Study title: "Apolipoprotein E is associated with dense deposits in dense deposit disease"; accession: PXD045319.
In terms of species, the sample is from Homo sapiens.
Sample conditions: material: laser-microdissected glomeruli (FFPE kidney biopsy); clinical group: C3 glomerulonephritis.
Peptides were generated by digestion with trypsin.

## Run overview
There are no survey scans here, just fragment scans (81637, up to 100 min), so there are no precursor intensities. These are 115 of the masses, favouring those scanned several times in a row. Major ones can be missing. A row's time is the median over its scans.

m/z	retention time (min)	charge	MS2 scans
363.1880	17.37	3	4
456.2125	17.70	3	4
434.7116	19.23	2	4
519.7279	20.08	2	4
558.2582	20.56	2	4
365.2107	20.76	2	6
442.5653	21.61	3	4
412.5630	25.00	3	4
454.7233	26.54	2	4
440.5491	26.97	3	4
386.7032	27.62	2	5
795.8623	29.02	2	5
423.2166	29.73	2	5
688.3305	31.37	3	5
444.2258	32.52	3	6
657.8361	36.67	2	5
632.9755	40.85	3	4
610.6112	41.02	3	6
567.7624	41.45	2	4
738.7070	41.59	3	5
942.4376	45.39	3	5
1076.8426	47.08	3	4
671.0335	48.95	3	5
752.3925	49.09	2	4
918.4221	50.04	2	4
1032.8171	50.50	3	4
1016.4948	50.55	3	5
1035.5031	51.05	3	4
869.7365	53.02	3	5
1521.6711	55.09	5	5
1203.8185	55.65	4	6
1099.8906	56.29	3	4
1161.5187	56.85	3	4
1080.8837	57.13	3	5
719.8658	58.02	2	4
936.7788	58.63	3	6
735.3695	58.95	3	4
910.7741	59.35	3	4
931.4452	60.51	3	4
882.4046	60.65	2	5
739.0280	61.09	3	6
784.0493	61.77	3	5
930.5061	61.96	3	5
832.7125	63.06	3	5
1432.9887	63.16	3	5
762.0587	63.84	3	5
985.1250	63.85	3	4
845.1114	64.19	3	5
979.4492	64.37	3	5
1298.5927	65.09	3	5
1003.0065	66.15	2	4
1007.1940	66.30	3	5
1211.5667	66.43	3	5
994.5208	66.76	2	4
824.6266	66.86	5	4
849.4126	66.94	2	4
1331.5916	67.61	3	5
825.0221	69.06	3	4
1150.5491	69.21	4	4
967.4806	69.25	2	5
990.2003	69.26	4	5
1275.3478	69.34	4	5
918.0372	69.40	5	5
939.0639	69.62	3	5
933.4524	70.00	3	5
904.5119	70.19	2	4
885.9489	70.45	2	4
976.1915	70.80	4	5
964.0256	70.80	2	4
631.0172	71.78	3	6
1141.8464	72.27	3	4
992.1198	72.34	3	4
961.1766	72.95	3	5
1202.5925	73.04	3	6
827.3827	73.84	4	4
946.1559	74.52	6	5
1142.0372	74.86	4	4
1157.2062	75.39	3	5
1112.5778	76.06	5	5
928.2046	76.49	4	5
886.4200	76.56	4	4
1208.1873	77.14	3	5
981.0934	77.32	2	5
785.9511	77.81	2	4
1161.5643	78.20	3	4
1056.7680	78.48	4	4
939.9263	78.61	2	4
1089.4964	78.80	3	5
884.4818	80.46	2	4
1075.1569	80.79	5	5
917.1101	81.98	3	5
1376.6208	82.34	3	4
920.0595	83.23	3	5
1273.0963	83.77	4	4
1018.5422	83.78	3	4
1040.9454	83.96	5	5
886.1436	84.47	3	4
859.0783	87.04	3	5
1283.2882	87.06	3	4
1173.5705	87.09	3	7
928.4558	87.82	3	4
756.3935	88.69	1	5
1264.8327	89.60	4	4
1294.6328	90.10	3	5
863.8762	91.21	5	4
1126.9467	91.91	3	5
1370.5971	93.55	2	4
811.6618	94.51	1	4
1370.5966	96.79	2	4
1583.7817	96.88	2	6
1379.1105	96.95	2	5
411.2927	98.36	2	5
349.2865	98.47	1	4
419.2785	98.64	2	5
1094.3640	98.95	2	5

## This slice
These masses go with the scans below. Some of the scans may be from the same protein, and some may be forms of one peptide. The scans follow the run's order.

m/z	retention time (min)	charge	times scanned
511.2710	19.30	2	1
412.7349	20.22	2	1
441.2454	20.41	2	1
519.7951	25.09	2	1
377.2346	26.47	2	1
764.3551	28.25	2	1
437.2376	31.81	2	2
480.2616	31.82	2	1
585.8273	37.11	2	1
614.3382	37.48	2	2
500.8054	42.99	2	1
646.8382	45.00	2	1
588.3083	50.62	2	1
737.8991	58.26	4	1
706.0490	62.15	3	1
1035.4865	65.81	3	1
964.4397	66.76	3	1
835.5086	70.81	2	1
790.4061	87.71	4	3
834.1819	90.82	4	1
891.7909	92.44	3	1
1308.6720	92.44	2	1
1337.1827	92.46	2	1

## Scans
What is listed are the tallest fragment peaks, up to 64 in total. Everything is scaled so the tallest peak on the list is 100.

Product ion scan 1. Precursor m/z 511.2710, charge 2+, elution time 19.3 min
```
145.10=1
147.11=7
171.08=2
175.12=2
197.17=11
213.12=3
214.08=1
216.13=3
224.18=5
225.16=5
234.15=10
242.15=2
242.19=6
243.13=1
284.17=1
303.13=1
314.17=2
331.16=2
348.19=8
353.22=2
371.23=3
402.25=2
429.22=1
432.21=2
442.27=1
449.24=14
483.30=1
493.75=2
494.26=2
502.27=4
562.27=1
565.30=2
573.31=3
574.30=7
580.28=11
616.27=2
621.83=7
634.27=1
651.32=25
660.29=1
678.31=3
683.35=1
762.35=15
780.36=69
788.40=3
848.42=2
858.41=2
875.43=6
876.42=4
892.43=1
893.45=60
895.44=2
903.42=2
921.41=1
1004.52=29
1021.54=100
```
Best hit: KLEAMTNSK
Confidence: firm
Also possible: none close
Ions assigned: 147.11 = y1+, 213.12 = b4-NH3++, 216.13 = y2-H2O+, 224.18 = b2-H2O+, 225.16 = b2-NH3+, 234.15 = y2+, 242.19 = b2+, 243.13 = int. LE, 303.13 = int. TNS, 314.17 = int. LEA, 331.16 = y3-NH3+, 348.19 = y3+, 353.22 = b3-H2O+, 371.23 = b3+, 432.21 = y4-NH3+, 442.27 = b4+, 449.24 = y4+, 502.27 = precursor-H2O++, 562.27 = y5-H2O+, 573.31 = b5+, 580.28 = y5+, 651.32 = y6+, 762.35 = y7-H2O+, 780.36 = y7+, 788.40 = b7+, 858.41 = b8-NH3+, 875.43 = b8+, 876.42 = y8-NH3+, 893.45 = y8+, 1021.54 = precursor+

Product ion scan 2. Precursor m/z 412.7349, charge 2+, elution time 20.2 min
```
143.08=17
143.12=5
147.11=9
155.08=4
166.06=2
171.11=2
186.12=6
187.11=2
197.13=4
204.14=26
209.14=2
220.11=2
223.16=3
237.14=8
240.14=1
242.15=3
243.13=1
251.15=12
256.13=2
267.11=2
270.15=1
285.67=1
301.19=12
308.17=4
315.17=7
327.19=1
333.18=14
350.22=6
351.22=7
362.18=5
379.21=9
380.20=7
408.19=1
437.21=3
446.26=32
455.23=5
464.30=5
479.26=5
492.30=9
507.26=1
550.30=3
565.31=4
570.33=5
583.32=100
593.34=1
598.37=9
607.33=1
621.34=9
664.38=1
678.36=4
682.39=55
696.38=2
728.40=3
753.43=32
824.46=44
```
Best hit: AAVHLEGK
Confidence: firm
Also possible: none close
Ions assigned: 143.08 = b2+, 143.12 = int. AV-CO, 147.11 = y1+, 171.11 = int. AV, 186.12 = y2-H2O+, 187.11 = y2-NH3+, 204.14 = y2+, 209.14 = int. VH-CO, 223.16 = int. HL-CO, 237.14 = int. VH, 242.15 = b3+, 243.13 = int. LE, 251.15 = int. HL, 308.17 = int. AVH, 315.17 = y3-H2O+, 333.18 = y3+, 350.22 = int. VHL, 351.22 = a4+, 362.18 = int. HLE-H2O, 379.21 = b4+, 380.20 = int. HLE, 437.21 = int. HLEG, 446.26 = y4+, 464.30 = a5+, 479.26 = int. VHLE, 492.30 = b5+, 565.31 = y5-H2O+, 583.32 = y5+, 593.34 = a6+, 621.34 = b6+, 664.38 = y6-H2O+, 678.36 = b7+, 682.39 = y6+, 753.43 = y7+, 824.46 = precursor+

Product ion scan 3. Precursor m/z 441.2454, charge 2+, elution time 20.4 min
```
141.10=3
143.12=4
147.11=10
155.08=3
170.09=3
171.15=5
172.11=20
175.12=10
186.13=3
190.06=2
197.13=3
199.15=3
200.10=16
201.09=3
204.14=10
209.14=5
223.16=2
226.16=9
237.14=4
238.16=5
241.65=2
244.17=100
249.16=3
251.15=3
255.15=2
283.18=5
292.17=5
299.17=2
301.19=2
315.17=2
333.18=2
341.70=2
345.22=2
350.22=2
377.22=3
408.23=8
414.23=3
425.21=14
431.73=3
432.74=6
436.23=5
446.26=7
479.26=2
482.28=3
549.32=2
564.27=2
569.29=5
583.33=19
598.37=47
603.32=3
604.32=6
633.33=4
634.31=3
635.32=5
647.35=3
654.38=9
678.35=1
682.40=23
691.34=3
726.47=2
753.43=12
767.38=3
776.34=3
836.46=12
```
Compared with scan 2, this peptide measures about 57.02 Da heavier. Recurring here: that scan's y1+, y2+, y3+, y4+, y5+, y6+ and y7+. Moved by the same mass: that scan's b2+ to 200.10, b3+ to 299.17, b4+ to 436.23, b5+ to 549.32.
Best hit: (cam)-AAVHLEGK
Confidence: good
Also possible: none close
Ions assigned: 147.11 = y1+, 172.11 = a2+, 186.13 = y2-H2O+, 200.10 = b2+, 204.14 = y2+, 292.17 = y5++, 299.17 = b3+, 315.17 = y3-H2O+, 333.18 = y3+, 341.70 = y6++, 350.22 = int. VHL, 377.22 = y7++, 432.74 = precursor-NH3++, 436.23 = b4+, 446.26 = y4+, 549.32 = b5+, 583.33 = y5+, 682.40 = y6+, 753.43 = y7+

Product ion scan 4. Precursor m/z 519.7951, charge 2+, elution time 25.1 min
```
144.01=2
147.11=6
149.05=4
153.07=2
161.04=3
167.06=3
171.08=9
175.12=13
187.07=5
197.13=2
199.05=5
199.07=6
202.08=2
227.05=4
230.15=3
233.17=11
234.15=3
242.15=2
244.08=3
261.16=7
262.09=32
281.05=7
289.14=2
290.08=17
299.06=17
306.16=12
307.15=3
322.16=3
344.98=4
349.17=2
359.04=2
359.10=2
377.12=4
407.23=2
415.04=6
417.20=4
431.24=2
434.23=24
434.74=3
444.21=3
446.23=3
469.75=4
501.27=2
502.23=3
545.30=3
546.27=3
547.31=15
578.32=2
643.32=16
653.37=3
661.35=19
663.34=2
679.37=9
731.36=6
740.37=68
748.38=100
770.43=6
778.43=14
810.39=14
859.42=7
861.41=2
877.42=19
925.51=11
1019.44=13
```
Best hit: IFVTTKN(deam)SK
Confidence: good
Also possible: none close
Ions assigned: 147.11 = y1+, 233.17 = a2+, 234.15 = y2+, 261.16 = b2+, 349.17 = y3+, 578.32 = y5+, 661.35 = y6-H2O+, 679.37 = y6+, 778.43 = y7+, 925.51 = y8+

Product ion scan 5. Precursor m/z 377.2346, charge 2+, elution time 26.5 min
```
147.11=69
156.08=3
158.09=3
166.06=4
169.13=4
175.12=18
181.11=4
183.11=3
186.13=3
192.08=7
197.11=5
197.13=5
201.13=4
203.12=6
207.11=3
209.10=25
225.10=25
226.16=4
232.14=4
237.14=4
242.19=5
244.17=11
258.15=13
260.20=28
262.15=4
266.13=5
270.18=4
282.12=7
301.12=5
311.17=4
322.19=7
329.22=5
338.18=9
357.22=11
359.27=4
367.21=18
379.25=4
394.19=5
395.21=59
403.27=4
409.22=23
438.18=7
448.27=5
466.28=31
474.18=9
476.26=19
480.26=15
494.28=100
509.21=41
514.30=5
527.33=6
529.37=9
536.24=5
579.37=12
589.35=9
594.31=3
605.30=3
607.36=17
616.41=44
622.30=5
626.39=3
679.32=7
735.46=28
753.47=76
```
Best hit: HSGLVLK
Confidence: firm
Also possible: none close
Ions assigned: 147.11 = y1+, 197.11 = a2+, 225.10 = b2+, 242.19 = y2-H2O+, 258.15 = int. SGL, 260.20 = y2+, 270.18 = int. GLV, 282.12 = b3+, 357.22 = int. SGLV, 359.27 = y3+, 367.21 = a4+, 395.21 = b4+, 466.28 = a5+, 476.26 = b5-H2O+, 494.28 = b5+, 529.37 = y5+, 579.37 = a6+, 589.35 = b6-H2O+, 607.36 = b6+, 616.41 = y6+, 753.47 = precursor+

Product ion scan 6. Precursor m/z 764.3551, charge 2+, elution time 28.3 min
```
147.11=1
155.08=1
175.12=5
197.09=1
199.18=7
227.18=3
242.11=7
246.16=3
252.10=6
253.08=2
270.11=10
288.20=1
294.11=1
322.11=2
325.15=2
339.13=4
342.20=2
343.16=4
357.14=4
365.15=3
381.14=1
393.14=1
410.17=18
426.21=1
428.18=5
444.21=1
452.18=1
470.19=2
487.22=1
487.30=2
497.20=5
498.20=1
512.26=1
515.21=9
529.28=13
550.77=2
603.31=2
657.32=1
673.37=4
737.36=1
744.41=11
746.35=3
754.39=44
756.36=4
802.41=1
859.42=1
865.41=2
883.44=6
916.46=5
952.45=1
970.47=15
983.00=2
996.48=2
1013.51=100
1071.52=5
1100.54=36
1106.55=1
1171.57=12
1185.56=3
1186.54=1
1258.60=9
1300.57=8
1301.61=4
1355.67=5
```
Best hit: (cam)-DPSASPGDAGEQAIR
Confidence: good
Also possible: D(cam)PSASPGDAGEQAIR, speculative
Ions assigned, assuming the first: 155.08 = int. PG, 175.12 = y1+, 242.11 = a2+, 252.10 = b2-H2O+, 270.11 = b2+, 288.20 = y2+, 339.13 = b3-H2O+, 343.16 = int. PSAS, 357.14 = b3+, 410.17 = b4-H2O+, 428.18 = b4+, 487.22 = a5+, 487.30 = y4+, 497.20 = b5-H2O+, 515.21 = b5+, 550.77 = y11++, 673.37 = y6+, 744.41 = y7+, 916.46 = y9+, 996.48 = y10-NH3+, 1013.51 = y10+, 1100.54 = y11+, 1171.57 = y12+, 1258.60 = y13+, 1355.67 = y14+

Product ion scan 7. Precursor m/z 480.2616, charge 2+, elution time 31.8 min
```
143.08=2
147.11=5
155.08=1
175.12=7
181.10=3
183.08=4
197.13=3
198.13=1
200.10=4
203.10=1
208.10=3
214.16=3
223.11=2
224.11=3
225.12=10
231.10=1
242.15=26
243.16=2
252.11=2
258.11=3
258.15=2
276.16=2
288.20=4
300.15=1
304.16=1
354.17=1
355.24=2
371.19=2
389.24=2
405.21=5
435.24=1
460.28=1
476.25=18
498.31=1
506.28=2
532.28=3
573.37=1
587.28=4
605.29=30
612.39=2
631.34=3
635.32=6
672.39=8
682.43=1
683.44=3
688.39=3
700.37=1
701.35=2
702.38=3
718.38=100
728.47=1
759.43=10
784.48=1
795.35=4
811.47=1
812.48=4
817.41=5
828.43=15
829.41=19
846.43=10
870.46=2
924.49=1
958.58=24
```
Best hit: LQLEATER
Confidence: firm
Also possible: none close
Ions assigned: 175.12 = y1+, 203.10 = int. TE-CO, 214.16 = a2+, 225.12 = b2-NH3+, 231.10 = int. TE, 242.15 = b2+, 304.16 = y2+, 355.24 = b3+, 371.19 = int. QLE, 405.21 = y3+, 476.25 = y4+, 587.28 = y5-H2O+, 605.29 = y5+, 700.37 = y6-H2O+, 701.35 = y6-NH3+, 718.38 = y6+, 828.43 = y7-H2O+, 829.41 = y7-NH3+, 846.43 = y7+

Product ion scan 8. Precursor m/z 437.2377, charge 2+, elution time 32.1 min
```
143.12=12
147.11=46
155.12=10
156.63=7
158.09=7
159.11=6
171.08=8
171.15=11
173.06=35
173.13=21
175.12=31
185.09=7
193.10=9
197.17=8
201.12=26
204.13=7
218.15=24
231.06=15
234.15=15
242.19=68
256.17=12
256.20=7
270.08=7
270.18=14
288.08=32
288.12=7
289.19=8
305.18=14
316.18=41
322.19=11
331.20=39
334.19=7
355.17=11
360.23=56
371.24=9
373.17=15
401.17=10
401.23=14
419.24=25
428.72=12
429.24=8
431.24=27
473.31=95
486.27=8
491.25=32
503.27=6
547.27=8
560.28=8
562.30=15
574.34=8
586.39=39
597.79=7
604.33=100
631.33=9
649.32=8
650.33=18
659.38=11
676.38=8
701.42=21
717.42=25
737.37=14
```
Best hit: GN(deam)DIIAAAK
Confidence: firm
Also possible: none close
Ions assigned: 147.11 = y1+, 173.06 = b2+, 201.12 = y2-NH3+, 218.15 = y2+, 256.17 = int. IAA, 288.08 = b3+, 289.19 = y3+, 360.23 = y4+, 401.17 = b4+, 473.31 = y5+, 586.39 = y6+, 701.42 = y7+

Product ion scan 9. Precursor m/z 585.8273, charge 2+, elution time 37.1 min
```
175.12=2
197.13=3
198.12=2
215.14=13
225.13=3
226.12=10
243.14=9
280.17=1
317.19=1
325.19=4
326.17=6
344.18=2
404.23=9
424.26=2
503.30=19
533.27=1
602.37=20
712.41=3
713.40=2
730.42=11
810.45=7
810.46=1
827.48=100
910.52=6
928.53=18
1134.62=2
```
Best hit: ELTPQVVSAAR
Confidence: firm
Also possible: none close
Ions assigned: 175.12 = y1+, 198.12 = int. PQ-CO, 215.14 = a2+, 225.13 = b2-H2O+, 226.12 = int. PQ, 243.14 = b2+, 317.19 = y3+, 325.19 = int. PQV, 326.17 = b3-H2O+, 344.18 = b3+, 404.23 = y4+, 424.26 = int. PQVV, 503.30 = y5+, 602.37 = y6+, 712.41 = y7-H2O+, 713.40 = y7-NH3+, 730.42 = y7+, 810.45 = y8-NH3+, 827.48 = y8+, 910.52 = y9-H2O+, 928.53 = y9+

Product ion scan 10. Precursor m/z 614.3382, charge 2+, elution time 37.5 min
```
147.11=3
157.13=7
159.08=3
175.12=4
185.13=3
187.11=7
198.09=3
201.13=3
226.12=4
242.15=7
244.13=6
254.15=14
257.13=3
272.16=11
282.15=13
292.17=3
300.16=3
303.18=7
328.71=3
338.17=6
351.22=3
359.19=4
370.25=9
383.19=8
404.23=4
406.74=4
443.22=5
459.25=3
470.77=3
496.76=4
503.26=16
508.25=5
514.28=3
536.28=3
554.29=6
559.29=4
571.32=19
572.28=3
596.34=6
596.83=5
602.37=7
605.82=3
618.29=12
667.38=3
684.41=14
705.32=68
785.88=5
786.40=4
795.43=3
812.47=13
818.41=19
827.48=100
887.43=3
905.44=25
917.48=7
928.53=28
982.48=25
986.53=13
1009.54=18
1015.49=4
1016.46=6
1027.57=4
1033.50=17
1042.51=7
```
Against scan 9, the neutral mass is about 57.02 Da heavier. Shared peaks include that scan's y1+, y4+, y6+, y8+ and y9+. Moved by the same mass: that scan's b2+ to 300.16.
Best hit: (cam)-ELTPQVVSAAR
Confidence: tentative
Also possible: E(cam)LTPQVVSAAR, speculative
Ions assigned, assuming the first: 159.08 = a1+, 175.12 = y1+, 272.16 = a2+, 282.15 = b2-H2O+, 300.16 = b2+, 383.19 = b3-H2O+, 404.23 = y4+, 602.37 = y6+, 827.48 = y8+, 928.53 = y9+

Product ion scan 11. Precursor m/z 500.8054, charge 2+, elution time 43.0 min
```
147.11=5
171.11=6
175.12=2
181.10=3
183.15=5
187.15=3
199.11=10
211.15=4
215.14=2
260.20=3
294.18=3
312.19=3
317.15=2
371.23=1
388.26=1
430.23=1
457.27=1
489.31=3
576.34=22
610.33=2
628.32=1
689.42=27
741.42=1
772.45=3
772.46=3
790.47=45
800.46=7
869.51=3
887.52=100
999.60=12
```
Best hit: IPTISTQLK
Confidence: firm
Also possible: none close
Ions assigned: 147.11 = y1+, 171.11 = int. PT-CO, 181.10 = int. PT-H2O, 183.15 = a2+, 187.15 = int. TI-CO, 199.11 = int. PT, 211.15 = b2+, 215.14 = int. TI, 260.20 = y2+, 294.18 = b3-H2O+, 312.19 = b3+, 317.15 = int. STQ, 371.23 = y3-NH3+, 388.26 = y3+, 430.23 = int. ISTQ, 489.31 = y4+, 576.34 = y5+, 689.42 = y6+, 741.42 = b7+, 772.45 = y7-H2O+, 790.47 = y7+, 869.51 = y8-H2O+, 887.52 = y8+

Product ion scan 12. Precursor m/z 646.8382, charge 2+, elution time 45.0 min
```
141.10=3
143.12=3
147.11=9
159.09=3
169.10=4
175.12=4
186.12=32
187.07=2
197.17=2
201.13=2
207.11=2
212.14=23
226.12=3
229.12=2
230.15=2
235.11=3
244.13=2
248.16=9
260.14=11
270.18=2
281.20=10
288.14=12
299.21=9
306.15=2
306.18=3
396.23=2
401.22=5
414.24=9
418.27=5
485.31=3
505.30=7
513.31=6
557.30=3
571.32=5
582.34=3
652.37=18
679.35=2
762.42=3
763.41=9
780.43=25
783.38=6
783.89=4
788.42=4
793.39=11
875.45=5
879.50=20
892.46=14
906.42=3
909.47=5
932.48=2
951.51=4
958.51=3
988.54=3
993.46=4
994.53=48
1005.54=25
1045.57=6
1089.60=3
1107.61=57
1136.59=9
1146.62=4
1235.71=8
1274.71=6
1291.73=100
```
Best hit: (cam)-VMLVNSMNTVK
Confidence: good
Also possible: none close
Ions assigned: 147.11 = y1+, 260.14 = a2+, 288.14 = b2+, 401.22 = b3+, 679.35 = y6+, 793.39 = y7+, 892.46 = y8+, 1005.54 = y9+, 1136.59 = y10+

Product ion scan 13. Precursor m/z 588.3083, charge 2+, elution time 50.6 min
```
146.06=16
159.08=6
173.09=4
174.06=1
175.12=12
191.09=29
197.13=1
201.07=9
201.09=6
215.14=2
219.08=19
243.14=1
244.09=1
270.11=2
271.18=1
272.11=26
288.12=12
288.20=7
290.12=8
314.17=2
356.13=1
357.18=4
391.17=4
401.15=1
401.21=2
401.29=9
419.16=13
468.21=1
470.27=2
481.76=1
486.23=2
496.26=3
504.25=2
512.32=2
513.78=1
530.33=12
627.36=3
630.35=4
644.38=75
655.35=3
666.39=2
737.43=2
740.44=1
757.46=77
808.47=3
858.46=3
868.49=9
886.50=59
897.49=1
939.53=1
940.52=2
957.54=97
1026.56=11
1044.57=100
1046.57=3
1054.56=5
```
Best hit: MSAEINEIIR
Confidence: firm
Also possible: none close
Ions assigned: 159.08 = int. SA, 173.09 = int. AE-CO, 175.12 = y1+, 191.09 = a2+, 201.07 = b2-H2O+, 201.09 = int. AE, 215.14 = int. EI-CO, 219.08 = b2+, 243.14 = int. EI, 244.09 = int. NE, 270.11 = int. SAE-H2O, 271.18 = y2-NH3+, 272.11 = b3-H2O+, 288.12 = int. SAE, 288.20 = y2+, 290.12 = b3+, 314.17 = int. AEI, 357.18 = int. EIN, 391.17 = a4+, 401.15 = b4-H2O+, 401.21 = int. SAEI, 401.29 = y3+, 419.16 = b4+, 470.27 = y8-H2O++, 486.23 = int. EINE, 512.32 = y4-H2O+, 513.78 = y9-H2O++, 530.33 = y4+, 644.38 = y5+, 740.44 = y6-NH3+, 757.46 = y6+, 868.49 = y7-H2O+, 886.50 = y7+, 939.53 = y8-H2O+, 940.52 = y8-NH3+, 957.54 = y8+, 1026.56 = y9-H2O+, 1044.57 = y9+
Likely co-fragmented peptide: KGVNLPGAAVDLPAVSEK (3+), giving 630.35 = y6+, 737.43 = b8+, 808.47 = b9+, 858.46 = y8+

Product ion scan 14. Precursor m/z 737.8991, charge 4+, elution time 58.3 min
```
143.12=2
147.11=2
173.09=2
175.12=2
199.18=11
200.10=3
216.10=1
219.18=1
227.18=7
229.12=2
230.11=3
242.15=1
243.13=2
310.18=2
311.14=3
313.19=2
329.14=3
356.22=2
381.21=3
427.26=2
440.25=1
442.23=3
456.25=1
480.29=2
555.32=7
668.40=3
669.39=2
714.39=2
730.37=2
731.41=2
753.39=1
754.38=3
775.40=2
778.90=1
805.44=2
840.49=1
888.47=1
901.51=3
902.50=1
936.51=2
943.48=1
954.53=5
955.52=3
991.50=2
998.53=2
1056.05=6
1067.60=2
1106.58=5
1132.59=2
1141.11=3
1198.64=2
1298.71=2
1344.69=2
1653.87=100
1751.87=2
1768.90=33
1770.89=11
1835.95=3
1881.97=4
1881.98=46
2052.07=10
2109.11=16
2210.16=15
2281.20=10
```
Best hit: LLEAQIATGGIIDPEESHRLPVEVAYK
Confidence: firm
Also possible: none close
Ions assigned: 147.11 = y1+, 173.09 = int. AT, 199.18 = a2+, 200.10 = int. AQ, 216.10 = int. TGG, 227.18 = b2+, 229.12 = int. ID, 230.11 = int. ATG, 242.15 = int. QI, 243.13 = int. LE, 310.18 = y2+, 313.19 = int. AQI, 356.22 = b3+, 381.21 = y3+, 427.26 = b4+, 442.23 = int. LEAQ, 480.29 = y4+, 555.32 = b5+, 668.40 = b6+, 714.39 = y12++, 778.90 = y13++, 805.44 = y7+, 840.49 = b8+, 901.51 = y8-NH3+, 936.51 = b10-H2O+, 954.53 = b10+, 1067.60 = b11+, 1132.59 = y21-NH3++, 1141.11 = y21++, 1298.71 = y11+, 1653.87 = y14+, 1751.87 = y15-NH3+, 1768.90 = y15+, 1881.97 = y16+, 2052.07 = y18+, 2109.11 = y19+, 2210.16 = y20+, 2281.20 = y21+

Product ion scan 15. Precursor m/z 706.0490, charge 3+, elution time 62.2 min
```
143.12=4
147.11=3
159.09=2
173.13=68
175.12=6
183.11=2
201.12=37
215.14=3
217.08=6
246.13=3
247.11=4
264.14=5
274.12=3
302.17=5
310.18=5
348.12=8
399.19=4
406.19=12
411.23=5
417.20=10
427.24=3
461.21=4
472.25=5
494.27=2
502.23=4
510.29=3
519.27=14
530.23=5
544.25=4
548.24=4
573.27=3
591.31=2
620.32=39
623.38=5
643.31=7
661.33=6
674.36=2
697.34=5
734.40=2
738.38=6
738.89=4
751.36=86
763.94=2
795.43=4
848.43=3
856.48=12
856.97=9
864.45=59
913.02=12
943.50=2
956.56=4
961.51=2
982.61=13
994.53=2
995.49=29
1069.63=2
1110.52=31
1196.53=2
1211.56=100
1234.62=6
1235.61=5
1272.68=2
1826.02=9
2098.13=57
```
Best hit: QYINAIK(me)DYELQLVTYK
Confidence: speculative
Also possible: QYINAIKD(me)YELQLVTYK, speculative
Ions assigned, assuming the first: 147.11 = y1+, 264.14 = a2+, 274.12 = b2-H2O+, 310.18 = y2+, 411.23 = y3+, 472.25 = b8-NH3++, 502.23 = b4-NH3+, 510.29 = y4+, 573.27 = b5-NH3+, 623.38 = y5+, 674.36 = b11-H2O++, 734.40 = y6-NH3+, 738.38 = b12-H2O++, 763.94 = y12++, 795.43 = b13-NH3++, 856.48 = y14++, 913.02 = y15++, 943.50 = b8-NH3+, 994.53 = y16++, 1234.62 = b10-H2O+, 1235.61 = b10-NH3+

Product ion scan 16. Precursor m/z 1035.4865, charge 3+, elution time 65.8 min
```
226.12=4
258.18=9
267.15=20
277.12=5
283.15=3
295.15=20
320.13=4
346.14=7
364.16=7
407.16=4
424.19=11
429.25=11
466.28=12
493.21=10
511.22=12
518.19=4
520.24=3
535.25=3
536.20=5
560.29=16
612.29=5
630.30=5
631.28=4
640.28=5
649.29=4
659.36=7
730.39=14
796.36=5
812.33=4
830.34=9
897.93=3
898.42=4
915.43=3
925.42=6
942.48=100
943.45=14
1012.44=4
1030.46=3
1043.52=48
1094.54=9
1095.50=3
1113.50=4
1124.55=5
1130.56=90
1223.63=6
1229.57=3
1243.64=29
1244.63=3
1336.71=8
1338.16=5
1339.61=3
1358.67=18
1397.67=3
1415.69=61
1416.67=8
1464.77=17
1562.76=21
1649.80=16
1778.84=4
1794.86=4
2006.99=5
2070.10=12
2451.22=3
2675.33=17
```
Best hit: FGYGYGPYQPVPEQPLYPQPYQPQYQ
Confidence: tentative
Also possible: M(ox)LDC(cam)C(cam)HSFC(cam)VEC(cam)LAHLSLVTPARRR, speculative
Ions assigned, assuming the first: 535.25 = y4+, 1229.57 = b11+, 1649.80 = y13+, 1778.84 = y14+

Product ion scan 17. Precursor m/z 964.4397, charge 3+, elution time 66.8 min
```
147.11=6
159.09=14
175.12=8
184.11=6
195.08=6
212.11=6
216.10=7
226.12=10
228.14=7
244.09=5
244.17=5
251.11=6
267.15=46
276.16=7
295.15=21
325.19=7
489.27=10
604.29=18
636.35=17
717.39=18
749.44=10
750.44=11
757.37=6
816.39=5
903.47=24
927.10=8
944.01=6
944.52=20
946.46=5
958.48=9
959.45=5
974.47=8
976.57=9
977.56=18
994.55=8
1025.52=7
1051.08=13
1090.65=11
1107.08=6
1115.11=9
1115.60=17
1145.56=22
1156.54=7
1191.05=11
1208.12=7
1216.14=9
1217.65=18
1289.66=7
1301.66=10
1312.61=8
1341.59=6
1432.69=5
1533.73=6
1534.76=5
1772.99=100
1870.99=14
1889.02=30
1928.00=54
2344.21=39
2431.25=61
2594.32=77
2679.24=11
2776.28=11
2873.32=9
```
Best hit: NPGNQAAYEHFETMK(fo)NQWIDNVEK
Confidence: good
Also possible: none close
Ions assigned: 147.11 = y1+, 159.09 = imm. W, 184.11 = a2+, 195.08 = b2-NH3+, 212.11 = b2+, 276.16 = y2+, 489.27 = y4+, 604.29 = y5+, 717.39 = y6+, 903.47 = y7+, 1145.56 = y9+, 1191.05 = y19++, 1301.66 = y10+, 1432.69 = y11+, 1533.73 = y12+

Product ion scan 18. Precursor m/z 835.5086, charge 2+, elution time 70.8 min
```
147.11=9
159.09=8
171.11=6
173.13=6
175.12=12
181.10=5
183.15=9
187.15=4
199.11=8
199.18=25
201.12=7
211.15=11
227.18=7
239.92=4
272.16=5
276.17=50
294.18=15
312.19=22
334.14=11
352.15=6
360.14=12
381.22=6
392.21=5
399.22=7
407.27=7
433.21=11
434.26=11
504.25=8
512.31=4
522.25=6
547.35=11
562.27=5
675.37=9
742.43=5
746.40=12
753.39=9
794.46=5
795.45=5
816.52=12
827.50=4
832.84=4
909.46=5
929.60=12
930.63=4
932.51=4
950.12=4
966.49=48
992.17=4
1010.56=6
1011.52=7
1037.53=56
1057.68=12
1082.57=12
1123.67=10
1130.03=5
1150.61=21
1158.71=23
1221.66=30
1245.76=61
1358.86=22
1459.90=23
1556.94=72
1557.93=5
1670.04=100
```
Relative to scan 11, this peptide measures about 669.41 Da heavier. The peaks in common include scan 11's b2+, b3+ and y1+. Shifted by that mass: scan 11's y2+ to 929.60 (y8+ here), y3+ to 1057.68 (y9+ here), y4+ to 1158.71 (y10+ here), y5+ to 1245.76 (y11+ here), y6+ to 1358.86 (y12+ here).
Best hit: IPTISTQLK(fo)ILSTVK
Confidence: good
Also possible: none close
Ions assigned: 147.11 = y1+, 183.15 = a2+, 211.15 = b2+, 294.18 = b3-H2O+, 312.19 = b3+, 407.27 = b4-H2O+, 434.26 = y4+, 512.31 = b5+, 547.35 = y5+, 816.52 = y7+, 929.60 = y8+, 1057.68 = y9+, 1123.67 = b10+, 1158.71 = y10+, 1245.76 = y11+, 1358.86 = y12+, 1459.90 = y13+, 1556.94 = y14+

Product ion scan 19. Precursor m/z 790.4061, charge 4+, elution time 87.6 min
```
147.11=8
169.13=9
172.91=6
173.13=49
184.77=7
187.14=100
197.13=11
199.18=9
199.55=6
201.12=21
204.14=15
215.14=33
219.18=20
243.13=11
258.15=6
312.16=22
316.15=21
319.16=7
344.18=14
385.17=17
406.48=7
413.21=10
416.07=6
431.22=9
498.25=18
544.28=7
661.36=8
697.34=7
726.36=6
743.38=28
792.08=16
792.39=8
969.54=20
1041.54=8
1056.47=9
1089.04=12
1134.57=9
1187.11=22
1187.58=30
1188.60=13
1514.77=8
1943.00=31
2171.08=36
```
Best hit: TIESILEPVAQQISHLVIMH(cam)EEGEVDGK
Confidence: speculative
Also possible: none close
Ions assigned: 147.11 = y1+, 187.14 = a2+, 197.13 = b2-H2O+, 204.14 = y2+, 215.14 = b2+, 319.16 = y3+, 344.18 = b3+, 413.21 = b4-H2O+, 431.22 = b4+, 726.36 = y19+++, 1056.47 = y9+, 1089.04 = y19++, 1187.11 = y21++

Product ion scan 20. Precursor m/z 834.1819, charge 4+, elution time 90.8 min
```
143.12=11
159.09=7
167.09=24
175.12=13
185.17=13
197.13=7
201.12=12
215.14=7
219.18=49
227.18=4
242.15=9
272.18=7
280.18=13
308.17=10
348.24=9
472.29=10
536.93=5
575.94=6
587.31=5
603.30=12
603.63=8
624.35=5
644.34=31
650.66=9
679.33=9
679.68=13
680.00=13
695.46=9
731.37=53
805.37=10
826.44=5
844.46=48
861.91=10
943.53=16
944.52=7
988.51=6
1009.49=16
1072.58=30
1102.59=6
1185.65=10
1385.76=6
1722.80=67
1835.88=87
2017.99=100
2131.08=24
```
Best hit: (cam)-HISDLYEDLRDGHNLISLLEVLSGDSLPR
Confidence: tentative
Also possible: H(cam)ISDLYEDLRDGHNLISLLEVLSGDSLPR, speculative
Ions assigned, assuming the first: 167.09 = a1+, 175.12 = y1+, 201.12 = int. IS, 227.18 = int. LI, 272.18 = y2+, 280.18 = a2+, 308.17 = b2+, 472.29 = y4+, 536.93 = b13+++, 587.31 = y5+, 644.34 = y6+, 679.33 = b17+++, 731.37 = y7+, 826.44 = y8-H2O+, 844.46 = y8+, 861.91 = b14++, 943.53 = y9+, 1009.49 = b17-H2O++, 1072.58 = y10+, 1185.65 = y11+, 1385.76 = y13+, 1722.80 = b14+, 1835.88 = b15+, 2017.99 = b17-H2O+, 2131.08 = b18-H2O+

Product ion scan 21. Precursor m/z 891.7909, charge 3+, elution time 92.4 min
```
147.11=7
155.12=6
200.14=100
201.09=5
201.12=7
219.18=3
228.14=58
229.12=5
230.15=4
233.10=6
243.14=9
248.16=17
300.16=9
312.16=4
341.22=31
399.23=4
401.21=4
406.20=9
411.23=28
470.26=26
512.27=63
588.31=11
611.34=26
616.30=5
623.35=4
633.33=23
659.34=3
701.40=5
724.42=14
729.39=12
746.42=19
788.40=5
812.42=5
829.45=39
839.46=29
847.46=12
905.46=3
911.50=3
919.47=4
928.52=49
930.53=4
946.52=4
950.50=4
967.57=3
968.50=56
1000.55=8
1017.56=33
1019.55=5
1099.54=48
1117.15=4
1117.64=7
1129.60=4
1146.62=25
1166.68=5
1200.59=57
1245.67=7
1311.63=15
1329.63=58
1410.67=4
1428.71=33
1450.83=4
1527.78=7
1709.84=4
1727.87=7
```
Best hit: (cam)-GILEYLTVAEVVETMEDLVTYTK
Confidence: tentative
Also possible: none close
Ions assigned: 147.11 = y1+, 200.14 = a2+, 201.09 = int. AE, 201.12 = int. TV, 228.14 = b2+, 229.12 = int. EV, 230.15 = y2-H2O+, 233.10 = int. TM, 243.14 = int. LE, 248.16 = y2+, 300.16 = int. VAE, 341.22 = b3+, 399.23 = int. VAEV, 401.21 = int. TVAE, 406.20 = int. LEY, 411.23 = y3+, 470.26 = b4+, 512.27 = y4+, 611.34 = y5+, 633.33 = b5+, 724.42 = y6+, 746.42 = b6+, 829.45 = b7-H2O+, 839.46 = y7+, 847.46 = b7+, 905.46 = y16-NH3++, 928.52 = b8-H2O+, 946.52 = b8+, 950.50 = y8-H2O+, 968.50 = y8+, 1017.56 = b9+, 1099.54 = y9+, 1146.62 = b10+, 1200.59 = y10+, 1245.67 = b11+, 1311.63 = y11-H2O+, 1329.63 = y11+, 1410.67 = y12-H2O+, 1428.71 = y12+, 1527.78 = y13+, 1709.84 = y15-H2O+, 1727.87 = y15+

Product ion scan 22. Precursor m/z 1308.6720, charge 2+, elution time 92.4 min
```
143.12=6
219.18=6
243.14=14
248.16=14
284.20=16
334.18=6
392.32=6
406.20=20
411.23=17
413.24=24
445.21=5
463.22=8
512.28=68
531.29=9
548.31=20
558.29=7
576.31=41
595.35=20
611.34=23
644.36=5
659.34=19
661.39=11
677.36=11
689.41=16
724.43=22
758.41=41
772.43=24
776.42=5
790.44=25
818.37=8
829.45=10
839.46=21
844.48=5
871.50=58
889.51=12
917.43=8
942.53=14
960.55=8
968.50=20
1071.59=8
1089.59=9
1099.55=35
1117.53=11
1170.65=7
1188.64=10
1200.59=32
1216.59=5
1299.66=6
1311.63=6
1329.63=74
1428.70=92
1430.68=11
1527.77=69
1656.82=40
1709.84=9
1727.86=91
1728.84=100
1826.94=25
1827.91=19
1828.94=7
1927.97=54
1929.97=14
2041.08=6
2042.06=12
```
Best hit: GILEYLTVAEVVETMEDLVTYTK
Confidence: firm
Also possible: none close
Ions assigned: 143.12 = a2+, 243.14 = int. LE, 248.16 = y2+, 284.20 = b3+, 406.20 = int. LEY, 411.23 = y3+, 413.24 = b4+, 512.28 = y4+, 548.31 = a5+, 558.29 = b5-H2O+, 576.31 = b5+, 611.34 = y5+, 724.43 = y6+, 772.43 = b7-H2O+, 790.44 = b7+, 839.46 = y7+, 871.50 = b8-H2O+, 889.51 = b8+, 942.53 = b9-H2O+, 960.55 = b9+, 968.50 = y8+, 1071.59 = b10-H2O+, 1089.59 = b10+, 1099.55 = y9+, 1170.65 = b11-H2O+, 1200.59 = y10+, 1299.66 = precursor-H2O++, 1311.63 = y11-H2O+, 1329.63 = y11+, 1428.70 = y12+, 1527.77 = y13+, 1656.82 = y14+, 1709.84 = y15-H2O+, 1727.86 = y15+, 1826.94 = y16+, 1927.97 = y17+

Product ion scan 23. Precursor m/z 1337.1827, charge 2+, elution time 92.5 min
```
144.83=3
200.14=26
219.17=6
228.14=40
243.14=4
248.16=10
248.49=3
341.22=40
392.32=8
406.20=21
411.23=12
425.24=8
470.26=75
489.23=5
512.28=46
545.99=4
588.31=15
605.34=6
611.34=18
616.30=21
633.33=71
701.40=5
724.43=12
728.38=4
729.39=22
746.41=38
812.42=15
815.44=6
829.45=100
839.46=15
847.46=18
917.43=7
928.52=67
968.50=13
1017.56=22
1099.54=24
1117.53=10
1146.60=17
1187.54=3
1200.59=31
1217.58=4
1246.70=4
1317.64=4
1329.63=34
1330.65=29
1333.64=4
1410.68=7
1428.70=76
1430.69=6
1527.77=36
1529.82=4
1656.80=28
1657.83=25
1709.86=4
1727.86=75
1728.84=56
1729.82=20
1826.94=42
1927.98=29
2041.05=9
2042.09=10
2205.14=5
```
Relative to scan 22, the neutral mass is about 57.02 Da heavier. Recurring here: that scan's y10+, y11+, y12+, y13+, y14+, y15+, y16+ and y17+. Shifted by that mass: scan 22's b3+ to 341.22, b4+ to 470.26, b5+ to 633.33, b7+ to 847.46, b9+ to 1017.56.
Best hit: (cam)-GILEYLTVAEVVETMEDLVTYTK
Confidence: fair
Also possible: none close
Ions assigned: 200.14 = a2+, 228.14 = b2+, 243.14 = int. LE, 248.16 = y2+, 341.22 = b3+, 406.20 = int. LEY, 411.23 = y3+, 470.26 = b4+, 512.28 = y4+, 605.34 = a5+, 611.34 = y5+, 633.33 = b5+, 724.43 = y6+, 746.41 = b6+, 829.45 = b7-H2O+, 839.46 = y7+, 847.46 = b7+, 928.52 = b8-H2O+, 968.50 = y8+, 1017.56 = b9+, 1099.54 = y9+, 1146.60 = b10+, 1200.59 = y10+, 1329.63 = y11+, 1410.68 = y12-H2O+, 1428.70 = y12+, 1527.77 = y13+, 1656.80 = y14+, 1709.86 = y15-H2O+, 1727.86 = y15+, 1826.94 = y16+, 1927.98 = y17+, 2041.05 = y18+

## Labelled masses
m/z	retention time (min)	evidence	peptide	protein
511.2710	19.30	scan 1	KLEAMTNSK	VCL
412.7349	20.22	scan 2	AAVHLEGK	VCL
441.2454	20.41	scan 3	(cam)-AAVHLEGK	VCL
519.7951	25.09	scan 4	IFVTTKN(deam)SK	VCL
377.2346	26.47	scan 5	HSGLVLK	LIPC
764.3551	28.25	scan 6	(cam)-DPSASPGDAGEQAIR (site uncertain)	VCL
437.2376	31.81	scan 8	GN(deam)DIIAAAK	VCL
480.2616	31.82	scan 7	LQLEATER	PLEC
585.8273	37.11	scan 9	ELTPQVVSAAR	VCL
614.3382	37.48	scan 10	(cam)-ELTPQVVSAAR (uncertain)	VCL, if the peptide is right
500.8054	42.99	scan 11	IPTISTQLK	VCL
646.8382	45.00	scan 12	(cam)-VMLVNSMNTVK	VCL
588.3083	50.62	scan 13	MSAEINEIIR	VCL
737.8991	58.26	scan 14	LLEAQIATGGIIDPEESHRLPVEVAYK	PLEC
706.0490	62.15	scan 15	QYINAIK(me)DYELQLVTYK (only a guess)	PLEC, if the peptide is right
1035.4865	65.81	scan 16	FGYGYGPYQPVPEQPLYPQPYQPQYQ (only a guess)	STATH, if the peptide is right
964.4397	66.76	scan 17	NPGNQAAYEHFETMK(fo)NQWIDNVEK	VCL
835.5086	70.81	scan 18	IPTISTQLK(fo)ILSTVK	VCL
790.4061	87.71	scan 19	TIESILEPVAQQISHLVIMH(cam)EEGEVDGK (only a guess)	VCL, if the peptide is right
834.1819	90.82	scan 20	(cam)-HISDLYEDLRDGHNLISLLEVLSGDSLPR (only a guess)	PLEC, if the peptide is right
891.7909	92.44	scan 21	(cam)-GILEYLTVAEVVETMEDLVTYTK (uncertain)	VCL, if the peptide is right
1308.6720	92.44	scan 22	GILEYLTVAEVVETMEDLVTYTK	VCL
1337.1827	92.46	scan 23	(cam)-GILEYLTVAEVVETMEDLVTYTK (uncertain)	VCL, if the peptide is right

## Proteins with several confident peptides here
- Scans 1, 2, 3, 4, 6, 8, 9, 11, 12, 13, 17, 18 and 22: 12 peptides of Vinculin (VCL, P18206). These scans cover residues 140-162, 189-199, 211-219, 237-246, 286-300, 373-381, 489-496, 670-680, 685-708, 984-992 and 1056-1070 of its 1134 residues. Scans 10, 19, 21 and 23 may belong here too.
- Scans 7 and 14: 2 peptides of Plectin (PLEC, Q15149). These scans cover residues 1596-1603 and 4179-4205 of its 4684 residues. Scans 15 and 20 may belong here too.